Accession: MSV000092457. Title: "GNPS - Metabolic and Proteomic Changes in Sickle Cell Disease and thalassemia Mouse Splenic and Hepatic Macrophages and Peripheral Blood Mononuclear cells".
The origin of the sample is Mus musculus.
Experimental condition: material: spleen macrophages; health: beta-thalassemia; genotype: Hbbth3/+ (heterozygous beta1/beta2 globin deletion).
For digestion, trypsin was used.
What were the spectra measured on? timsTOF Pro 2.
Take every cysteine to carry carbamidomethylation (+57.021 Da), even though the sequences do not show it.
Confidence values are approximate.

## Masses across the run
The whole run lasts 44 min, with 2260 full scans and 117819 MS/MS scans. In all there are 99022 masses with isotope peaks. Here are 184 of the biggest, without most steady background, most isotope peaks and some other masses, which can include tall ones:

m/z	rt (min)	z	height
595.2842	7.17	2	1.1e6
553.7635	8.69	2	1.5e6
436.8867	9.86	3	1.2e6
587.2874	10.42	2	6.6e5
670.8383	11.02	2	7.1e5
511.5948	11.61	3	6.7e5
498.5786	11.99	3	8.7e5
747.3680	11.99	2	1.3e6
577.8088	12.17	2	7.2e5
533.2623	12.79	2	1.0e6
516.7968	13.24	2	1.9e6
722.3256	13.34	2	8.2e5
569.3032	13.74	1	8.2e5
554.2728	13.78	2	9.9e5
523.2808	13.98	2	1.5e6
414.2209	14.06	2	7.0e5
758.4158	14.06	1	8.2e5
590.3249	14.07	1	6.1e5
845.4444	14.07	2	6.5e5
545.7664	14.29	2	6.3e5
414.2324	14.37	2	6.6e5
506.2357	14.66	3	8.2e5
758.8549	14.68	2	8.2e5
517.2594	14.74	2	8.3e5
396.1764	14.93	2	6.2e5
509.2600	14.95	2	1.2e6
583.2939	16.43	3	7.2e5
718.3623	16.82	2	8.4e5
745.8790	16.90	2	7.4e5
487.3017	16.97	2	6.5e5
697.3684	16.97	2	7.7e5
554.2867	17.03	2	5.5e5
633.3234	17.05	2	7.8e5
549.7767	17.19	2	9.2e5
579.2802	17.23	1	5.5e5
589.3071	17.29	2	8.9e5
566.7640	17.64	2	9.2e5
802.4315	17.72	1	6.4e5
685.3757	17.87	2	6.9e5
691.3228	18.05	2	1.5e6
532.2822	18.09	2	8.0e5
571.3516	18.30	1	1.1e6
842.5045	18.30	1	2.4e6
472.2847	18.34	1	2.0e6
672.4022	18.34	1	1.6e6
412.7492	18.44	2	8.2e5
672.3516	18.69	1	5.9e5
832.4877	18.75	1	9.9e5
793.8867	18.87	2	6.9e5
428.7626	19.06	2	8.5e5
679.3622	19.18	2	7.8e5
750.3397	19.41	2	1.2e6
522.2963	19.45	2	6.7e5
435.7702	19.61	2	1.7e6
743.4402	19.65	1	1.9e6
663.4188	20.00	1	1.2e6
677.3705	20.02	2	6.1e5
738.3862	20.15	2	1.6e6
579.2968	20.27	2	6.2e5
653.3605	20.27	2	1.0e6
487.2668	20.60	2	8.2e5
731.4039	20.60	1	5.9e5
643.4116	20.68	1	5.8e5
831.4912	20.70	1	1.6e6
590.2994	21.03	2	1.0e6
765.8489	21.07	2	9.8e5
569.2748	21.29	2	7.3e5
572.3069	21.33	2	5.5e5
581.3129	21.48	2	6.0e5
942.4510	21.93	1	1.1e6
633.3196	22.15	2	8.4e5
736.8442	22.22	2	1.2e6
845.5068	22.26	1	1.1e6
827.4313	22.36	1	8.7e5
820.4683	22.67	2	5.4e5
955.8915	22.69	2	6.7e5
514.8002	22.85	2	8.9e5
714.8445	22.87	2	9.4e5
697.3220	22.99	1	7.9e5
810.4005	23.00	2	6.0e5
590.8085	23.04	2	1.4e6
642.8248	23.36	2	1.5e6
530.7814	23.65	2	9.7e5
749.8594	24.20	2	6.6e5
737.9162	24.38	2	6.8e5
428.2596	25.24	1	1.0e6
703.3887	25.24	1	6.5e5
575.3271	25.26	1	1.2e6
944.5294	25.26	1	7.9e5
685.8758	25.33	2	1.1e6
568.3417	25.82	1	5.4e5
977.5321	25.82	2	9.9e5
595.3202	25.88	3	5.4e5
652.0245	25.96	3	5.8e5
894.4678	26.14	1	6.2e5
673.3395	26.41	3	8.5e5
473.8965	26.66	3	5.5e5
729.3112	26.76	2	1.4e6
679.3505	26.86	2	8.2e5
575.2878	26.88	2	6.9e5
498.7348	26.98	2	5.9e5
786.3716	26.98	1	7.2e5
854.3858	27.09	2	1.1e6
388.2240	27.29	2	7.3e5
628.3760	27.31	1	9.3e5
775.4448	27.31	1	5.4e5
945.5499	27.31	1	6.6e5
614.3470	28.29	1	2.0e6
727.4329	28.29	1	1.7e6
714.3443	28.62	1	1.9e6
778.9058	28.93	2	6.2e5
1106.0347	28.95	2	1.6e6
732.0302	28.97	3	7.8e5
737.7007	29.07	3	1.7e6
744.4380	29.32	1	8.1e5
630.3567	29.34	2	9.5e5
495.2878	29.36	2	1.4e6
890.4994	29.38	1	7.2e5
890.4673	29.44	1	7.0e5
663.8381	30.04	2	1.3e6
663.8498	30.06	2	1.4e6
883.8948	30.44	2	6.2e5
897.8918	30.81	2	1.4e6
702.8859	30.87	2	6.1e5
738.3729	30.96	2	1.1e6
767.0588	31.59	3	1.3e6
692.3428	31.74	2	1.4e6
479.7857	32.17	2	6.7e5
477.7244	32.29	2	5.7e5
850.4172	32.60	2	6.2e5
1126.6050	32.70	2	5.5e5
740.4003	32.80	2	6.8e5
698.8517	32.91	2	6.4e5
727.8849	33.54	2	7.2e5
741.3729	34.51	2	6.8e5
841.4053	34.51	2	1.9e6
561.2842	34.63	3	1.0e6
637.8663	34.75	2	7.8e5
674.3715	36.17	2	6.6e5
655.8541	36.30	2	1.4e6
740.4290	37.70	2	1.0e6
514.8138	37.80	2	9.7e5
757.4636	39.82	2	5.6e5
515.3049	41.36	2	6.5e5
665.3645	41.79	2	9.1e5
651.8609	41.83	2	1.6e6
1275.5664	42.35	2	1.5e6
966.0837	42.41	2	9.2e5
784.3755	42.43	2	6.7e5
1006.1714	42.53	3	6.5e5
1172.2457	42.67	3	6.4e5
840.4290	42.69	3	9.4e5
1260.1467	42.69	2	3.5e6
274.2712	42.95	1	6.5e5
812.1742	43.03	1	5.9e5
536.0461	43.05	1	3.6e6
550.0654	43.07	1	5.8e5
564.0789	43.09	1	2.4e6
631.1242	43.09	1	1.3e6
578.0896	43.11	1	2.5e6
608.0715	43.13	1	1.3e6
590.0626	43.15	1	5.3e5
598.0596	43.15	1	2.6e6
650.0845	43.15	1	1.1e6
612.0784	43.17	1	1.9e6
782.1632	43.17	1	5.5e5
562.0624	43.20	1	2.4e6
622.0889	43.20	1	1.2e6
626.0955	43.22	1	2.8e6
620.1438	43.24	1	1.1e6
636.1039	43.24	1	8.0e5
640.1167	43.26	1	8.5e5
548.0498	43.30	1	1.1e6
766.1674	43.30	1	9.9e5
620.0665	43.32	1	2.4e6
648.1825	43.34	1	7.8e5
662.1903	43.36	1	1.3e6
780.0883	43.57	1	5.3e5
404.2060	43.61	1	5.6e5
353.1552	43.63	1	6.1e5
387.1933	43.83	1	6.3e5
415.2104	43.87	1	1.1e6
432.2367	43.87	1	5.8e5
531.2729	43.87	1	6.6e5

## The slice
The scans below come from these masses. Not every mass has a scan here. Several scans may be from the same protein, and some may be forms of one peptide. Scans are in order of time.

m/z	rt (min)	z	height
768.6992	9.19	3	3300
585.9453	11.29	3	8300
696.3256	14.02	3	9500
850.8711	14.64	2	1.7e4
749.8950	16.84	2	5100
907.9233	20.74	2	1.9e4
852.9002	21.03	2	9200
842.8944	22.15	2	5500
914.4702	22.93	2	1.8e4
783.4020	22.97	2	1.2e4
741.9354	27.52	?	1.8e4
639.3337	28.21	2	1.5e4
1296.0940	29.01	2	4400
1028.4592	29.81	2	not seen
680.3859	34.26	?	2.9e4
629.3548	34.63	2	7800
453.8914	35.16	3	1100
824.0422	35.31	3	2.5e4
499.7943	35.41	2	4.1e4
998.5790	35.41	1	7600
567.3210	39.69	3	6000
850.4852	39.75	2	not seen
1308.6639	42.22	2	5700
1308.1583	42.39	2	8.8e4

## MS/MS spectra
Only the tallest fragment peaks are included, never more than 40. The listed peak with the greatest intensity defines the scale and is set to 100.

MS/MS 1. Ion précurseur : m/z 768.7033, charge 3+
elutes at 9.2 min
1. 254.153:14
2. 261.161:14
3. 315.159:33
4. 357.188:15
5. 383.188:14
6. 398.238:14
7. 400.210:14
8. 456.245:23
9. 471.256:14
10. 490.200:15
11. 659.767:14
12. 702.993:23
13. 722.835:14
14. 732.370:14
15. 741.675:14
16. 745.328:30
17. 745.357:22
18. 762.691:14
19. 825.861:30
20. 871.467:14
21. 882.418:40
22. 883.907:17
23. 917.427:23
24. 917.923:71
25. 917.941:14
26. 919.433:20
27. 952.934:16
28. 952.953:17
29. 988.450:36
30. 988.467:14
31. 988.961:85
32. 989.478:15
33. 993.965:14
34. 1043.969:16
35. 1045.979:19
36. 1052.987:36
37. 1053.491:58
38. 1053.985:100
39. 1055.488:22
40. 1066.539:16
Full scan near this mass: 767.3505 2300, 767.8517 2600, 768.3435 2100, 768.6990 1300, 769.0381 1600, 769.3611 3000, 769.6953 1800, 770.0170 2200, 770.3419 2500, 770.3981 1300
Ranking:
1) AKEAAALGSHGSCSSEVEKETR [0.60]
2) other [0.40]
Fragment assignments: y17(2+) = 917.427, y18(2+) = 952.934, y19(2+) = 988.467, y20(2+) = 1052.987, b5 = 471.256, y20-H2O(2+) = 1043.969, b4-NH3 = 383.188, precursor-H2O(3+) = 762.691, y20(2+) iso1 = 1053.491, y20(2+) iso2 = 1053.985

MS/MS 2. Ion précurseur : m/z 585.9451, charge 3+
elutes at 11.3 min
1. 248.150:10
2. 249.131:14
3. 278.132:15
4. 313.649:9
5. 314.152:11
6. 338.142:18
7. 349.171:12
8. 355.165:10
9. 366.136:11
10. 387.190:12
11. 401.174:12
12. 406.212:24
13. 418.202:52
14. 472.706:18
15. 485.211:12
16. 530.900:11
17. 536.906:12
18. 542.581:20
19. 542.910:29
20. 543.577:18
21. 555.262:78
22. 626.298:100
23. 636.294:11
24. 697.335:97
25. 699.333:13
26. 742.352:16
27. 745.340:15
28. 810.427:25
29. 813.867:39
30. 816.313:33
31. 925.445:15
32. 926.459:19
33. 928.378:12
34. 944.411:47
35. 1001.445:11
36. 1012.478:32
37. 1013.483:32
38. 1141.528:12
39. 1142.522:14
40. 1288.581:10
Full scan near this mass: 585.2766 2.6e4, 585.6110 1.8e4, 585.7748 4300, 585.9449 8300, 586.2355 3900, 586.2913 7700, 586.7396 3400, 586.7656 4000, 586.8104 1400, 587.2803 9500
Ranking:
1) VPPCTCQTLAHNTEK [0.60]
2) other [0.40]
Fragment assignments: y6 = 699.333, b5 = 555.262, b8 = 944.411
Probable co-eluting peptide: KHEAFESDLAAHQDR/3 at m/z 585.28, with y3 = 418.202, y5 = 626.298, y6 = 697.335, b6 = 742.352, y7 = 810.427, y8 = 925.445, y9 = 1012.478, y10 = 1141.528

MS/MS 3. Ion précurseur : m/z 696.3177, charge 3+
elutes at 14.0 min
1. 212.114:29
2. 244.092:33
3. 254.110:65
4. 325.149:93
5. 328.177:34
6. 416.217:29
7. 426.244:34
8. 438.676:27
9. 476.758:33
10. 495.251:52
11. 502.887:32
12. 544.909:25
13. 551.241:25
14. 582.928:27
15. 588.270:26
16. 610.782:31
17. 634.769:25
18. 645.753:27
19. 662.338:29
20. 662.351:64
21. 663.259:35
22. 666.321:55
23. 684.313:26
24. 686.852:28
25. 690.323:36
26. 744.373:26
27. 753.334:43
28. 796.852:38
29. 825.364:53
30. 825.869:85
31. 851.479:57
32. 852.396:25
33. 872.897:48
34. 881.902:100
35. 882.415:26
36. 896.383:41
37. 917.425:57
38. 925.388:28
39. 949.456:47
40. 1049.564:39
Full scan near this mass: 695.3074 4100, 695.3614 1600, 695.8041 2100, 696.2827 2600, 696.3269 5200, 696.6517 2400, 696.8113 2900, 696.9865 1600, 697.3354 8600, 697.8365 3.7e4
Ranking:
1) (-18.01)-EAAALGSHGSCSSEVEKETR [0.40]
2) other [0.60]
Fragment assignments: y5 = 662.351, y13(2+) = 753.334, y14(2+) = 796.852, y15(2+) = 825.364, y16(2+) = 881.902, y17(2+) = 917.425, b3 = 254.110, b4 = 325.149, b6 = 495.251, y16-H2O(2+) = 872.897, precursor-H2O(3+) = 690.323, y15(2+) iso1 = 825.869

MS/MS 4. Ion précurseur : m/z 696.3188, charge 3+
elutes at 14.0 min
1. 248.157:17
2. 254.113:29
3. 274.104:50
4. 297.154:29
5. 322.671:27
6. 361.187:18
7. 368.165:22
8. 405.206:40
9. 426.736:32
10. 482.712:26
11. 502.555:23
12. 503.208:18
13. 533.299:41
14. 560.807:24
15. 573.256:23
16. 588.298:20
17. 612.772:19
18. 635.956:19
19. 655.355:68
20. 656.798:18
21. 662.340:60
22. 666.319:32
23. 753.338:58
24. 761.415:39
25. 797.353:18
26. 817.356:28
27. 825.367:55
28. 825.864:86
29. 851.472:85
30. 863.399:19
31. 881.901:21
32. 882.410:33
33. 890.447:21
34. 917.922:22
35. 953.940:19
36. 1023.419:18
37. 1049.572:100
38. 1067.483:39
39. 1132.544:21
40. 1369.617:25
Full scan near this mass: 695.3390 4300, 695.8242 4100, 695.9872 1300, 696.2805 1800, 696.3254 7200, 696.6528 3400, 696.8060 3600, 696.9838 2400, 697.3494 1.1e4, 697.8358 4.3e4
Ranking:
1) (-18.01)-EAAALGSHGSCSSEVEKETR [0.70]
2) other [0.30]
Fragment assignments: y3 = 405.206, y4 = 533.299, y5 = 662.340, y6 = 761.415, y7 = 890.447, y10(2+) = 612.772, y13(2+) = 753.338, y15(2+) = 825.367, y16(2+) = 881.901, b3 = 254.113, b10 = 863.399, b11 = 1023.419, y5-H2O(2+) = 322.671, b11-H2O(2+) = 503.208, y15(2+) iso1 = 825.864, y16(2+) iso1 = 882.410

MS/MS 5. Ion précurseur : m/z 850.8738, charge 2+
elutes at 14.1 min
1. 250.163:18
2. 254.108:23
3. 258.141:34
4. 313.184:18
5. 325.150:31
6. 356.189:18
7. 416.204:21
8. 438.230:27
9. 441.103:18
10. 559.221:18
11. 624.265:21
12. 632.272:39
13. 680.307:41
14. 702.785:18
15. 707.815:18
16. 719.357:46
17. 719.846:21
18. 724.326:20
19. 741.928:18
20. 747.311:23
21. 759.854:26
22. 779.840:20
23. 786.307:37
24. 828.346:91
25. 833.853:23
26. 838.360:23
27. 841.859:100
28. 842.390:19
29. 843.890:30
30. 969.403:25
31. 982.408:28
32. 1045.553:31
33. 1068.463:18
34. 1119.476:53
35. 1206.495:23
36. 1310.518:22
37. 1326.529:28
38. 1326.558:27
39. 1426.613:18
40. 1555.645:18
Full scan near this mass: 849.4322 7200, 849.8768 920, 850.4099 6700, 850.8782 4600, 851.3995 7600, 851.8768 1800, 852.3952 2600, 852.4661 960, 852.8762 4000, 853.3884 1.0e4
Ranking:
1) (-18.01)-EAAALGSHGSCSSEVEK [0.70]
2) other [0.30]
Fragment assignments: y7 = 838.360, y9 = 982.408, y10 = 1119.476, y11 = 1206.495, y12(2+) = 632.272, y14(2+) = 724.326, y15(2+) = 759.854, b4 = 325.150, b5 = 438.230, b8 = 719.357, b14 = 1326.529, y2-H2O = 258.141, y13-NH3(2+) = 680.307, precursor-H2O(2+) = 841.859, int(AALG) = 313.184

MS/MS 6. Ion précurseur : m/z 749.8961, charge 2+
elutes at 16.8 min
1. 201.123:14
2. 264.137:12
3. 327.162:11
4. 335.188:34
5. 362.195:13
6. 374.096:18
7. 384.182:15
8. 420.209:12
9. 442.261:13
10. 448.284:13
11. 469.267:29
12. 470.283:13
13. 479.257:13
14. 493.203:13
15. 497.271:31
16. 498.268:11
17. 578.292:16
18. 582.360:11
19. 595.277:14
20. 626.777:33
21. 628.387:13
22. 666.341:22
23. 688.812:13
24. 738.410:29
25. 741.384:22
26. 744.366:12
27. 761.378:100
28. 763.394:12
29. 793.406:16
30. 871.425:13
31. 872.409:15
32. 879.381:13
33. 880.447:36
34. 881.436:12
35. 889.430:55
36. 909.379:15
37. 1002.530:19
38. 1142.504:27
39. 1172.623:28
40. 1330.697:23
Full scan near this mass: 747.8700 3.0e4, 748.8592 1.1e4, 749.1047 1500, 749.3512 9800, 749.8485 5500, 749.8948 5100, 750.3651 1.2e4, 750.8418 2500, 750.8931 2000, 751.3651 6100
Ranking:
1) PAGTGLLQPSGGTQSK [0.90]
Fragment assignments: y8 = 761.378, y9 = 889.430, y10 = 1002.530, y12 = 1172.623, y14 = 1330.697, b4 = 327.162, b5 = 384.182, b6 = 497.271, b8 = 738.410, y8-NH3 = 744.366, y9-H2O = 871.425, y9-NH3 = 872.409, b6-H2O = 479.257, precursor-NH3(2+) = 741.384

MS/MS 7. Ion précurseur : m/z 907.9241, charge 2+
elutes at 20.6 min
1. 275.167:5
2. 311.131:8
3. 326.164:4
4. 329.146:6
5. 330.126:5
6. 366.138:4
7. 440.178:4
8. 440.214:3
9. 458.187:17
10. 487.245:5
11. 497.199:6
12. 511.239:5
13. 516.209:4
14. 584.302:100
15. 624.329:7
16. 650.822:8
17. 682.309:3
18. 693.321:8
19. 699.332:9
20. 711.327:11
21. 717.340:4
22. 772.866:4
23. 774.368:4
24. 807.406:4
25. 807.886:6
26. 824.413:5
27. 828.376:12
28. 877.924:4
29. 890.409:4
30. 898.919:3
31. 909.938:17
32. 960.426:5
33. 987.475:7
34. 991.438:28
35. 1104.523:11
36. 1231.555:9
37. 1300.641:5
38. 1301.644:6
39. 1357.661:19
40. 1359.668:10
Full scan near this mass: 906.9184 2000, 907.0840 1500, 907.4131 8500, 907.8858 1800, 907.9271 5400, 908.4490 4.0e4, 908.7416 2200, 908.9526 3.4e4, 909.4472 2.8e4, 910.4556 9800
Ranking:
1) EAAGEGPVLYEDPPDQK [0.99]
Fragment assignments: y2 = 275.167, y4 = 487.245, y5 = 584.302, y6 = 699.332, y7 = 828.376, y8 = 991.438, y9 = 1104.523, y11 = 1300.641, y11(2+) = 650.822, y12 = 1357.661, y15(2+) = 807.886, b4 = 329.146, b5 = 458.187, b8 = 711.327, b9 = 824.413, b10 = 987.475, b12 = 1231.555, y6-NH3 = 682.309, b4-H2O = 311.131, b5-H2O = 440.178, b6-H2O = 497.199, b8-H2O = 693.321, precursor-H2O(2+) = 898.919, int(PVLYED) = 717.340, y11 iso1 = 1301.644

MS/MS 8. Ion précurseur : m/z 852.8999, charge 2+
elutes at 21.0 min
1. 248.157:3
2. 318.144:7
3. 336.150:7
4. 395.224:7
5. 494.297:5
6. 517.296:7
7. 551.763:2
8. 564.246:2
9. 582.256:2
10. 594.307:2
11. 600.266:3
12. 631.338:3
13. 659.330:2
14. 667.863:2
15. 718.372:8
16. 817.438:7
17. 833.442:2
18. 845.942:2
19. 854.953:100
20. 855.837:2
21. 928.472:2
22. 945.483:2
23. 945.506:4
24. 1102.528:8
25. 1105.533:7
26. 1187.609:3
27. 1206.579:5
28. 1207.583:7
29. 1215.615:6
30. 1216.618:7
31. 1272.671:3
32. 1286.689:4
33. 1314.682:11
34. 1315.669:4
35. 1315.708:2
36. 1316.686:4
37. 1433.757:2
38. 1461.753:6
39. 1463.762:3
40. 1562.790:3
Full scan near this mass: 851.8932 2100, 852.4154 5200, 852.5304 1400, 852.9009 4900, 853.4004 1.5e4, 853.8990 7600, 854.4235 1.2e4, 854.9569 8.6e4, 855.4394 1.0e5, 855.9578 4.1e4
Ranking:
1) STFYTCQVSNPVSSK [0.99]
Fragment assignments: y5 = 517.296, y6 = 631.338, y7 = 718.372, y8 = 817.438, y9 = 945.506, y10 = 1105.533, y11 = 1206.579, b3 = 336.150, b5 = 600.266, y9-NH3 = 928.472, b3-H2O = 318.144, b5-H2O = 582.256, y11 iso1 = 1207.583

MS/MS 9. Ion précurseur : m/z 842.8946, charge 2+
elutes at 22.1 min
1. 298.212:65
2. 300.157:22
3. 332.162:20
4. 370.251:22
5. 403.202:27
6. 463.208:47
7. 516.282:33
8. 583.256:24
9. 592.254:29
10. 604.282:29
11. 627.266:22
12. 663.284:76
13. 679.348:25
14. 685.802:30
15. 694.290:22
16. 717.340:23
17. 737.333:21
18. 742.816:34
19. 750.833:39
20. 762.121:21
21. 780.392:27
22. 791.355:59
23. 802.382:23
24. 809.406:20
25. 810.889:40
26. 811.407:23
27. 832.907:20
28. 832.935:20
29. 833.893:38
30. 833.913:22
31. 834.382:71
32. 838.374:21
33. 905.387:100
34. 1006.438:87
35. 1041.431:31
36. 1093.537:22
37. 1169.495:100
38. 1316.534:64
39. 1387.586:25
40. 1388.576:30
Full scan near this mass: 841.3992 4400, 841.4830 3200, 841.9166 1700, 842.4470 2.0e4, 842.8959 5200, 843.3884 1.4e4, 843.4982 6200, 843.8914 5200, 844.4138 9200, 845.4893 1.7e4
Ranking:
1) ALLAM(+15.99)YTNQAEQCR [0.99]
Fragment assignments: y3 = 463.208, y4 = 592.254, y5 = 663.284, y6 = 791.355, y7 = 905.387, y8 = 1006.438, y9 = 1169.495, y10 = 1316.534, y11 = 1387.586, y11(2+) = 694.290, y12(2+) = 750.833, b3 = 298.212, b5 = 516.282, b6 = 679.348, b7 = 780.392, b10 = 1093.537, precursor-CH4SO(2+) = 810.889, precursor-H2O(2+) = 833.893, precursor-NH3(2+) = 834.382, int(LAM(+15.99)) = 332.162

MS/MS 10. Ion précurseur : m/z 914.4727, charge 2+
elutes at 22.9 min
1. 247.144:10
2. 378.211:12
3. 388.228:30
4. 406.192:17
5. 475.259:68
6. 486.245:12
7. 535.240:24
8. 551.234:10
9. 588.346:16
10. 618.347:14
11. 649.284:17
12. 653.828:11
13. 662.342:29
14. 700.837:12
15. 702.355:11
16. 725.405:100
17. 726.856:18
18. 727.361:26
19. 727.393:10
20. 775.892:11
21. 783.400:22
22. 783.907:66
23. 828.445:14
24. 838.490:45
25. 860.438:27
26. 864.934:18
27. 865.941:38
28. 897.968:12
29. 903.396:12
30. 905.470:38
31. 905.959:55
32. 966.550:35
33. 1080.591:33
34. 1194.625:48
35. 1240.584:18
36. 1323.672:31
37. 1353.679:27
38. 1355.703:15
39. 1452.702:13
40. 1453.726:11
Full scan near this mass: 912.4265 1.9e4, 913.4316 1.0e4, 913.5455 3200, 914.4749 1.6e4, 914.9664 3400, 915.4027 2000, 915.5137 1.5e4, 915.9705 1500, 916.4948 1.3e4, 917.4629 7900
Ranking:
1) VYLEENNGALHISNVR [0.99]
Fragment assignments: y3 = 388.228, y4 = 475.259, y5 = 588.346, y6 = 725.405, y7 = 838.490, y9 = 966.550, y10 = 1080.591, y11 = 1194.625, y12 = 1323.672, y12(2+) = 662.342, y13 = 1452.702, y13(2+) = 726.856, y14(2+) = 783.400, y15(2+) = 864.934, b11 = 1240.584, b12 = 1353.679, y12-NH3(2+) = 653.828, precursor-H2O(2+) = 905.470, precursor-NH3(2+) = 905.959, int(YLEE) = 535.240, y13(2+) iso1 = 727.361

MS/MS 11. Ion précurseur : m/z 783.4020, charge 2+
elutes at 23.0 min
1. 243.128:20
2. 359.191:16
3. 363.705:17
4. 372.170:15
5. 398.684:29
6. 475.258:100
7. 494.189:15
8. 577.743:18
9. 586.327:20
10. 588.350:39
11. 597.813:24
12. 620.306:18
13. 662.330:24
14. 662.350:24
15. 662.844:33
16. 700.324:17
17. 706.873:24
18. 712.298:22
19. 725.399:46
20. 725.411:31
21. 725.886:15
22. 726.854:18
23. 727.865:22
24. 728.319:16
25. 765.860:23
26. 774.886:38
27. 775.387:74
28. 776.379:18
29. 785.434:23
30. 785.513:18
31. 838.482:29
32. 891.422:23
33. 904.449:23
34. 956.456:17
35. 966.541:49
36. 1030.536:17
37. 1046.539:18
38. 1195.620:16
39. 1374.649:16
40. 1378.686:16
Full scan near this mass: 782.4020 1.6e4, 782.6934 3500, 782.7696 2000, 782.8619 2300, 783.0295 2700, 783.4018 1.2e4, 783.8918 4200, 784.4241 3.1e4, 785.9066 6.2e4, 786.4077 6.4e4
Compared with scan 10, this peptide measures about 262.14 Da lighter. Recurring here: scan 10's y4, y5, y6, y7, y9, y12(2+) and y13(2+).
Ranking:
1) LEENNGALHISNVR [0.99]
Fragment assignments: y4 = 475.258, y5 = 588.350, y6 = 725.411, y7 = 838.482, y9 = 966.541, y11(2+) = 597.813, y12(2+) = 662.350, y13(2+) = 726.854, b2 = 243.128, b3 = 372.170, b7 = 728.319, b13-NH3 = 1374.649, a7 = 700.324, precursor-NH3(2+) = 774.886

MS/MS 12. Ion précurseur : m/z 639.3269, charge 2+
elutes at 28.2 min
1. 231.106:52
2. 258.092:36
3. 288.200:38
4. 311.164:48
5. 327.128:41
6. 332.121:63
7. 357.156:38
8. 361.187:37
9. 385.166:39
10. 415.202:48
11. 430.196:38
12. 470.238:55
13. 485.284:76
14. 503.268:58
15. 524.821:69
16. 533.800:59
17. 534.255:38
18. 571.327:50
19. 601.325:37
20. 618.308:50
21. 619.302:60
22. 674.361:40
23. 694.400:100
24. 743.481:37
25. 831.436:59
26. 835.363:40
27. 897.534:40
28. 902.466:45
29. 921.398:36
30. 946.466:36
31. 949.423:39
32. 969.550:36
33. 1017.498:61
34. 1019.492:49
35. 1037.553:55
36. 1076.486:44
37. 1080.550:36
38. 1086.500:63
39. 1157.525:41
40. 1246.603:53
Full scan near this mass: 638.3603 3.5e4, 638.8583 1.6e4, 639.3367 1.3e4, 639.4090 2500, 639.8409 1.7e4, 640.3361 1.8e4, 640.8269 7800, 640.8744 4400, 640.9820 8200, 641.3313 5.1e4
Ranking:
1) LFDALTFGHEK [0.90]
Fragment assignments: y4 = 470.238, y7 = 831.436, y8 = 902.466, y9 = 1017.498

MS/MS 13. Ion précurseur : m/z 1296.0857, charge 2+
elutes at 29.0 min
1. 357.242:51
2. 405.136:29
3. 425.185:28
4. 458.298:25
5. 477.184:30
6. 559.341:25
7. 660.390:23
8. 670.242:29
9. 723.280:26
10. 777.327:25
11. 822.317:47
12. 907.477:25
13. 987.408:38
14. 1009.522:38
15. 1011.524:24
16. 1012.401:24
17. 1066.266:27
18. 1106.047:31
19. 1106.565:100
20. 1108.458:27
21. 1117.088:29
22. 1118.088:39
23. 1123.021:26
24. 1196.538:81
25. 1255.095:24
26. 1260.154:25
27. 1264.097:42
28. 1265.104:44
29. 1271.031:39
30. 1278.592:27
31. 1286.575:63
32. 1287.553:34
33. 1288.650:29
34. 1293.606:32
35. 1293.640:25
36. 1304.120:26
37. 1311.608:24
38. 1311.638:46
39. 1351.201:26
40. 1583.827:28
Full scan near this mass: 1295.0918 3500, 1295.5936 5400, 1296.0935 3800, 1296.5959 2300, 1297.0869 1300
Ranking: no reliable match
Several fragments fit a peptide of similar m/z: AQM(+15.99)QEAM(+15.99)TQEVSDVFSDTTTPIK/2 at m/z 1295.09, with y4 = 458.298, y5 = 559.341, y6 = 660.390, b7 = 822.317, y9 = 1009.522

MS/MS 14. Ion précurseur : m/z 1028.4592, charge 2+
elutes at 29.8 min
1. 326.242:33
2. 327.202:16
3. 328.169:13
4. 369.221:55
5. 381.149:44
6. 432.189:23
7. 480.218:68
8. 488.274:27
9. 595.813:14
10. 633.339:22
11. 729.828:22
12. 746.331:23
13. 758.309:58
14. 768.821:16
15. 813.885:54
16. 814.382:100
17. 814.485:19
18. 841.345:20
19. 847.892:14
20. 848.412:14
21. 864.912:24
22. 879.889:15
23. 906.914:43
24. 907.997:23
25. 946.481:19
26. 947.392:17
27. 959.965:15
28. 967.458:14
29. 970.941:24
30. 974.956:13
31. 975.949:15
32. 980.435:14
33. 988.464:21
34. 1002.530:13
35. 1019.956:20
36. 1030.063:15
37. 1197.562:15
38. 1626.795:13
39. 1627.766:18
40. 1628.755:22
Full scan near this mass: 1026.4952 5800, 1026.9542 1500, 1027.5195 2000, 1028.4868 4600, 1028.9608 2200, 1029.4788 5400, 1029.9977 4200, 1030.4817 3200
Ranking:
1) DQHVDYTWYESSGPFPK [0.90]
Fragment assignments: y8 = 848.412, y10 = 1197.562, y15(2+) = 906.914, y16(2+) = 970.941, b3 = 381.149, b4 = 480.218, b6 = 758.309, b7-H2O = 841.345

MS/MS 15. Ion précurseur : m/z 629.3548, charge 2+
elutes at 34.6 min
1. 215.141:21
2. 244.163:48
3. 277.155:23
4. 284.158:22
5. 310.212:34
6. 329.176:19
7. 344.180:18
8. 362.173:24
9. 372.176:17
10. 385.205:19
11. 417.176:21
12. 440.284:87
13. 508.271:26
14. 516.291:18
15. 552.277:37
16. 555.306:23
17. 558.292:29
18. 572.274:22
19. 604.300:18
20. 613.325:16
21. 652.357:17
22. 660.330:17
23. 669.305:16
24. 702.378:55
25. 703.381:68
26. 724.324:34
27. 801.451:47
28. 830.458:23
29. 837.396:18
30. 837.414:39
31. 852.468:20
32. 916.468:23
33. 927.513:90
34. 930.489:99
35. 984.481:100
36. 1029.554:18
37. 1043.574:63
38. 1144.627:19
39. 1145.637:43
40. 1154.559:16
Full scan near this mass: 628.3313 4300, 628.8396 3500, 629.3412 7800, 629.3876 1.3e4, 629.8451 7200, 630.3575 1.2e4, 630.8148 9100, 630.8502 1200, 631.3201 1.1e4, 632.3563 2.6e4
Ranking:
1) ITLEVFDPVPK [0.99]
Fragment assignments: y2 = 244.163, y4 = 440.284, y5 = 555.306, y6 = 702.378, y7 = 801.451, y8 = 930.489, y9 = 1043.574, y10 = 1144.627, b2 = 215.141, b3-H2O = 310.212, int(TLE) = 344.180

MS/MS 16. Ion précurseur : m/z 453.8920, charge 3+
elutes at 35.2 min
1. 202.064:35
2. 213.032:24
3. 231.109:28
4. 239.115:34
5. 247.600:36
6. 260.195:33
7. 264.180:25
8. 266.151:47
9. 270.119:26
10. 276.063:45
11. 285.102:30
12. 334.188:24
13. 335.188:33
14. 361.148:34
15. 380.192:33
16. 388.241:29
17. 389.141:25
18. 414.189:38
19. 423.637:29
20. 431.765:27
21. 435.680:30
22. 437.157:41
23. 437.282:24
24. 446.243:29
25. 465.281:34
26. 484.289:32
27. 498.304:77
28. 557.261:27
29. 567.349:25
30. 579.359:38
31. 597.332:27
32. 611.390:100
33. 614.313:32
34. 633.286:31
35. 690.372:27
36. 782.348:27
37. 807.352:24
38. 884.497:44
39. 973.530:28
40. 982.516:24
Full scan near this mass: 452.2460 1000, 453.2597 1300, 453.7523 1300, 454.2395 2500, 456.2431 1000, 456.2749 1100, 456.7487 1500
Ranking:
1) DCLSCLLTHLK [0.98]
Fragment assignments: y2 = 260.195, y4 = 498.304, y5 = 611.390, y7 = 884.497, b2 = 276.063, y10-NH3(2+) = 614.313, a3 = 361.148, int(LLTH) = 465.281

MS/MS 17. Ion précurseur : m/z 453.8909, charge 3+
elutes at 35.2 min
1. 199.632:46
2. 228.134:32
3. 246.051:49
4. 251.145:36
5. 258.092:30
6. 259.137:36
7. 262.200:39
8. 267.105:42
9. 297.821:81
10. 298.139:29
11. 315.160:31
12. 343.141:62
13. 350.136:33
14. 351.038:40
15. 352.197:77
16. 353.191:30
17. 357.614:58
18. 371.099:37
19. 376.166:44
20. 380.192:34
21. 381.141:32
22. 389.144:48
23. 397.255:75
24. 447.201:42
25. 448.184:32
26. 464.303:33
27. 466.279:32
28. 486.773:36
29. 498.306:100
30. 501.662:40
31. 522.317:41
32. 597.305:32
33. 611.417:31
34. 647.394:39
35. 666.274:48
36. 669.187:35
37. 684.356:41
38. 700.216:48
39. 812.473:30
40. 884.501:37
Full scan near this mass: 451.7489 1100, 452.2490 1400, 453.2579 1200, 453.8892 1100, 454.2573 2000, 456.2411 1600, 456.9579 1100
Ranking:
1) DCLSCLLTHLK [0.90]
Fragment assignments: y3 = 397.255, y4 = 498.306, y7 = 884.501, b3 = 389.144

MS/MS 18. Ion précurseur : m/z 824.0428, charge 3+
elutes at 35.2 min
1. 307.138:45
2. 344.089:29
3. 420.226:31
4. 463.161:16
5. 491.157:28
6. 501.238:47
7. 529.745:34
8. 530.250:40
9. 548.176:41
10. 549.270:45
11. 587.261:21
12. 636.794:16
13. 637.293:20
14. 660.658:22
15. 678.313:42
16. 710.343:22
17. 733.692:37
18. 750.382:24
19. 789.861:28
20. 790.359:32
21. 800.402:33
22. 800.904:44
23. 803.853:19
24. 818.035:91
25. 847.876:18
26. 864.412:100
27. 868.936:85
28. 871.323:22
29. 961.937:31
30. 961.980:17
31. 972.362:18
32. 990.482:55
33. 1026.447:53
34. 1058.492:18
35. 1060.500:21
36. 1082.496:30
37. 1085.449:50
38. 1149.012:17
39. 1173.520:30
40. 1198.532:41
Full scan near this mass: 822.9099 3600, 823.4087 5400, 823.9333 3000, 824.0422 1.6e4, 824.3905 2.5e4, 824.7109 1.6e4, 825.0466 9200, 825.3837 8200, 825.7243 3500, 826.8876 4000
Ranking:
1) GEGWGSPQATAMVLNNLMYMTAK [0.60]
2) other [0.40]
Fragment assignments: y13(2+) = 750.382, y14(2+) = 800.904, b12 = 1173.520

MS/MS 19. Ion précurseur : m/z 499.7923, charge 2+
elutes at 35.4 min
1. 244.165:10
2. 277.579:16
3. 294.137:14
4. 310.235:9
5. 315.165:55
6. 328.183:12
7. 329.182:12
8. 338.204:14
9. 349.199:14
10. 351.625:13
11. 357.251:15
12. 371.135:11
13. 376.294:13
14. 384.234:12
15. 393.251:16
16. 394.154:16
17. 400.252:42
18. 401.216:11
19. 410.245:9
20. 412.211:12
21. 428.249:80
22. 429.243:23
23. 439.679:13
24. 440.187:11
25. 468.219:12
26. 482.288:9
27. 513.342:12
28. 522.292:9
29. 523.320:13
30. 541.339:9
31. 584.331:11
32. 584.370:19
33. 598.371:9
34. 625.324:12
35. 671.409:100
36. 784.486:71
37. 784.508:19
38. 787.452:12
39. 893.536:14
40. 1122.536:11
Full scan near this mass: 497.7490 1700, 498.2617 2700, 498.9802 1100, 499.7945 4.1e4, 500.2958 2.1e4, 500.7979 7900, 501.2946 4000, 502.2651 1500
Ranking:
1) DVLSNLIPK [0.99]
Fragment assignments: y2 = 244.165, y3 = 357.251, y5 = 584.370, y6 = 671.409, y7 = 784.486, b3 = 328.183, y7-NH3(2+) = 384.234, b6-NH3 = 625.324, int(LSN) = 315.165, int(LSNL) = 428.249

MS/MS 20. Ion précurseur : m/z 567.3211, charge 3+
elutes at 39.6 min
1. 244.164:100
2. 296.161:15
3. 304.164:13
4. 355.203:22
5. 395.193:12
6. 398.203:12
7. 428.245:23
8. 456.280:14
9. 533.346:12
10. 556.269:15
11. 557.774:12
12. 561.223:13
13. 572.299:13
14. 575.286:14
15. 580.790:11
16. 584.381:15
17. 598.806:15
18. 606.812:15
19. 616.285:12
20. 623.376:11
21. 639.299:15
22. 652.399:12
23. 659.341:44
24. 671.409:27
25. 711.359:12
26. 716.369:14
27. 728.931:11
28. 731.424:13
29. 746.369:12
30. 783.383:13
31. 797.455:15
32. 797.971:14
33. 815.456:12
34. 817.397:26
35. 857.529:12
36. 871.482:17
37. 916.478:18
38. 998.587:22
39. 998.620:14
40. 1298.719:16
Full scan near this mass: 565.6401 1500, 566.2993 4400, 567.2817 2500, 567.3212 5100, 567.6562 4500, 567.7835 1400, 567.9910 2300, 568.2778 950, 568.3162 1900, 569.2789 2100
Against scan 19, the neutral mass is about 701.37 Da heavier. The peaks in common include scan 19's y2, y5 and y6.
Ranking:
1) ASSTNLKDVLSNLIPK [0.90]
Fragment assignments: y2 = 244.164, y5 = 584.381, y6 = 671.409, y9 = 998.587, b8 = 817.397, b9 = 916.478, b6-H2O = 556.269, b12-H2O(2+) = 606.812, int(LKDV) = 456.280

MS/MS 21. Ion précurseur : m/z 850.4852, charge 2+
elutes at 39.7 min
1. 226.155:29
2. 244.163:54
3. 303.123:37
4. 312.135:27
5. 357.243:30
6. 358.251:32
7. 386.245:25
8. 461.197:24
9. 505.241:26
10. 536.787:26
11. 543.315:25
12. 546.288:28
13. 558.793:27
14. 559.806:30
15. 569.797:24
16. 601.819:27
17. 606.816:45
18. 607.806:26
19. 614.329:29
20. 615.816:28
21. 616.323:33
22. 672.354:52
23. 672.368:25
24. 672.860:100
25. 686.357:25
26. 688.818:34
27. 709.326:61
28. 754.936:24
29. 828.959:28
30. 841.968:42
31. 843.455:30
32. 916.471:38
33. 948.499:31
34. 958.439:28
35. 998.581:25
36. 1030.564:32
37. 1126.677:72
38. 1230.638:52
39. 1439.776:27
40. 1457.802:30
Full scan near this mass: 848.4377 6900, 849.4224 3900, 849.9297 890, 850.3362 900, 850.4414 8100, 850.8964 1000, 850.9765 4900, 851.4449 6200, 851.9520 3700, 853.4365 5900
Same neutral mass as scan 20, in a different charge state and at about the same time. Shared peaks include that scan's b9, y2 and y9.
Ranking:
1) ASSTNLKDVLSNLIPK [0.99]
Fragment assignments: y2 = 244.163, y3 = 357.243, y9 = 998.581, y10 = 1126.677, b5 = 461.197, b9 = 916.471, b11(2+) = 558.793, b12 = 1230.638, b12(2+) = 615.816, b13(2+) = 672.368, y2-H2O = 226.155, b12-H2O(2+) = 606.816, b14-NH3 = 1439.776, precursor-NH3(2+) = 841.968, b12(2+) iso1 = 616.323

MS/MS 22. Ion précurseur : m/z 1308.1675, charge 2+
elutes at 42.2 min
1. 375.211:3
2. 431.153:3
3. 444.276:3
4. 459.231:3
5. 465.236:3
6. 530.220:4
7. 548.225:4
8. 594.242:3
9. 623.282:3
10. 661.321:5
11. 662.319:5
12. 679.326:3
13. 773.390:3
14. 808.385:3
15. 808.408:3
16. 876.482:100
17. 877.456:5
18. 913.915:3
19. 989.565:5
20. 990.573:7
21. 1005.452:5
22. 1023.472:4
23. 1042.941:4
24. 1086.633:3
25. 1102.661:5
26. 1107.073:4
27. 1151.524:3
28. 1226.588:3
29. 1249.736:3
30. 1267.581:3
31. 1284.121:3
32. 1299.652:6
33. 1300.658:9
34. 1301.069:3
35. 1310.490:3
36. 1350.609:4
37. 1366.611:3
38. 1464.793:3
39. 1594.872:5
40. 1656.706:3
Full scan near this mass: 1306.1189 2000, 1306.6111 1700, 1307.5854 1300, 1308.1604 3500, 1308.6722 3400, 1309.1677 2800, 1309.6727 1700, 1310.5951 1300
Ranking:
1) ESVSYLESQQNTFLIPTSFSPLK [0.90]
Fragment assignments: y4 = 444.276, y8 = 876.482, y9 = 989.565, y10 = 1102.661, y11 = 1249.736, y13 = 1464.793, y19(2+) = 1107.073, b6 = 679.326, b7 = 808.385, b9 = 1023.472, b10 = 1151.524, b12 = 1366.611, b5-H2O = 548.225, b6-H2O = 661.321, b9-H2O = 1005.452, precursor-NH3(2+) = 1299.652

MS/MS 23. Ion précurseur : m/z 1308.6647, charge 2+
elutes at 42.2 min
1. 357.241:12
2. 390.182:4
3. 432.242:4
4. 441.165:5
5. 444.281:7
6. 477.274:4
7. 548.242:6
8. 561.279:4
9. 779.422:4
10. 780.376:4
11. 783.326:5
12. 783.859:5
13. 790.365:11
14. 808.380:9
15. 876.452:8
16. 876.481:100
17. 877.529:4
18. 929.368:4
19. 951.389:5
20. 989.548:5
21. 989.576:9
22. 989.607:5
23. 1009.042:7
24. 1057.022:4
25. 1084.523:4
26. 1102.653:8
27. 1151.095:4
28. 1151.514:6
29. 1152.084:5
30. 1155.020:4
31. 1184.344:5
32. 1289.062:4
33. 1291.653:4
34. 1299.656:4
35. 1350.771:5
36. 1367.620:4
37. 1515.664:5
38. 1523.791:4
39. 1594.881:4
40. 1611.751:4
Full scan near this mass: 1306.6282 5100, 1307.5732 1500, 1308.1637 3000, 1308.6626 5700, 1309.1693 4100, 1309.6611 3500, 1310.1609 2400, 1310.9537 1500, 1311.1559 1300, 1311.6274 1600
Ranking:
1) ESVSYLESQQNTFLIPTSFSPLK via the M+1 peak [0.65]
2) ESVSYLESQQN(+0.98)TFLIPTSFSPLK [0.20]
3) other [0.15]
Fragment assignments for the leading candidate: y4 = 444.281, y7 = 779.422, y8 = 876.481, y9 = 989.576, y10 = 1102.653, y12 = 1350.771, b7 = 808.380, b10 = 1151.514, b5-H2O = 548.242, b7-H2O = 790.365, a7 = 780.376, precursor-NH3(2+) = 1299.656

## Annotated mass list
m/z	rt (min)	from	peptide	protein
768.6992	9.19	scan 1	AKEAAALGSHGSCSSEVEKETR (uncertain)	Atp6v1g1, if the peptide is right
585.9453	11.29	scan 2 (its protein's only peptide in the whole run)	VPPCTCQTLAHNTEK (uncertain)	Zfp607b, if the peptide is right (rests on one peptide)
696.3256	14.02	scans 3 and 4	(-18.01)-EAAALGSHGSCSSEVEKETR (uncertain)	Atp6v1g1, if the peptide is right
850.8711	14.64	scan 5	(-18.01)-EAAALGSHGSCSSEVEK (uncertain)	Atp6v1g1, if the peptide is right
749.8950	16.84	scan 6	PAGTGLLQPSGGTQSK	Rpa1
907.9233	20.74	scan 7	EAAGEGPVLYEDPPDQK	Apex1
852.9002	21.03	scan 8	STFYTCQVSNPVSSK	Cd48
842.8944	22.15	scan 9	ALLAM(+15.99)YTNQAEQCR	Srp72
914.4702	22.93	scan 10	VYLEENNGALHISNVR	Cd48
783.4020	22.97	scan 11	LEENNGALHISNVR	Cd48
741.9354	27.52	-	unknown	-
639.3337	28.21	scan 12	LFDALTFGHEK	Dennd3
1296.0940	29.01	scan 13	unknown	-
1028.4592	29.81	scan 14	DQHVDYTWYESSGPFPK	Cd48
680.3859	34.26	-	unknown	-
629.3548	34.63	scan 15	ITLEVFDPVPK	Cd48
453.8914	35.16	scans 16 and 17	DCLSCLLTHLK	Dennd3
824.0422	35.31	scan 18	GEGWGSPQATAMVLNNLMYMTAK (uncertain)	Fryl, if the peptide is right
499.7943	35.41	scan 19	DVLSNLIPK	Cs
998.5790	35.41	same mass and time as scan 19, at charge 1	DVLSNLIPK	Cs
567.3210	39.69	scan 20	ASSTNLKDVLSNLIPK	Cs
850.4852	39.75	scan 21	ASSTNLKDVLSNLIPK	Cs
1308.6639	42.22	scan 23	ESVSYLESQQNTFLIPTSFSPLK via the M+1 peak (uncertain)	Nipsnap3b
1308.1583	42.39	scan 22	ESVSYLESQQNTFLIPTSFSPLK	Nipsnap3b

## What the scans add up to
- Scans 8, 10, 11, 14 and 15: 5 peptides of CD48 antigen (Cd48, P18181). These scans cover residues 84-99, 120-130, 155-171 and 188-202 of its 240 residues.
- Scans 12, 16 and 17: 2 peptides of DENN domain-containing protein 3 (Dennd3, A2RT67). These scans cover residues 206-216 and 754-764 of its 1274 residues.
- Scans 19, 20 and 21: 2 peptides of Citrate synthase, mitochondrial (Cs, Q9CZU6). These scans cover residues 28-43 of its 464 residues.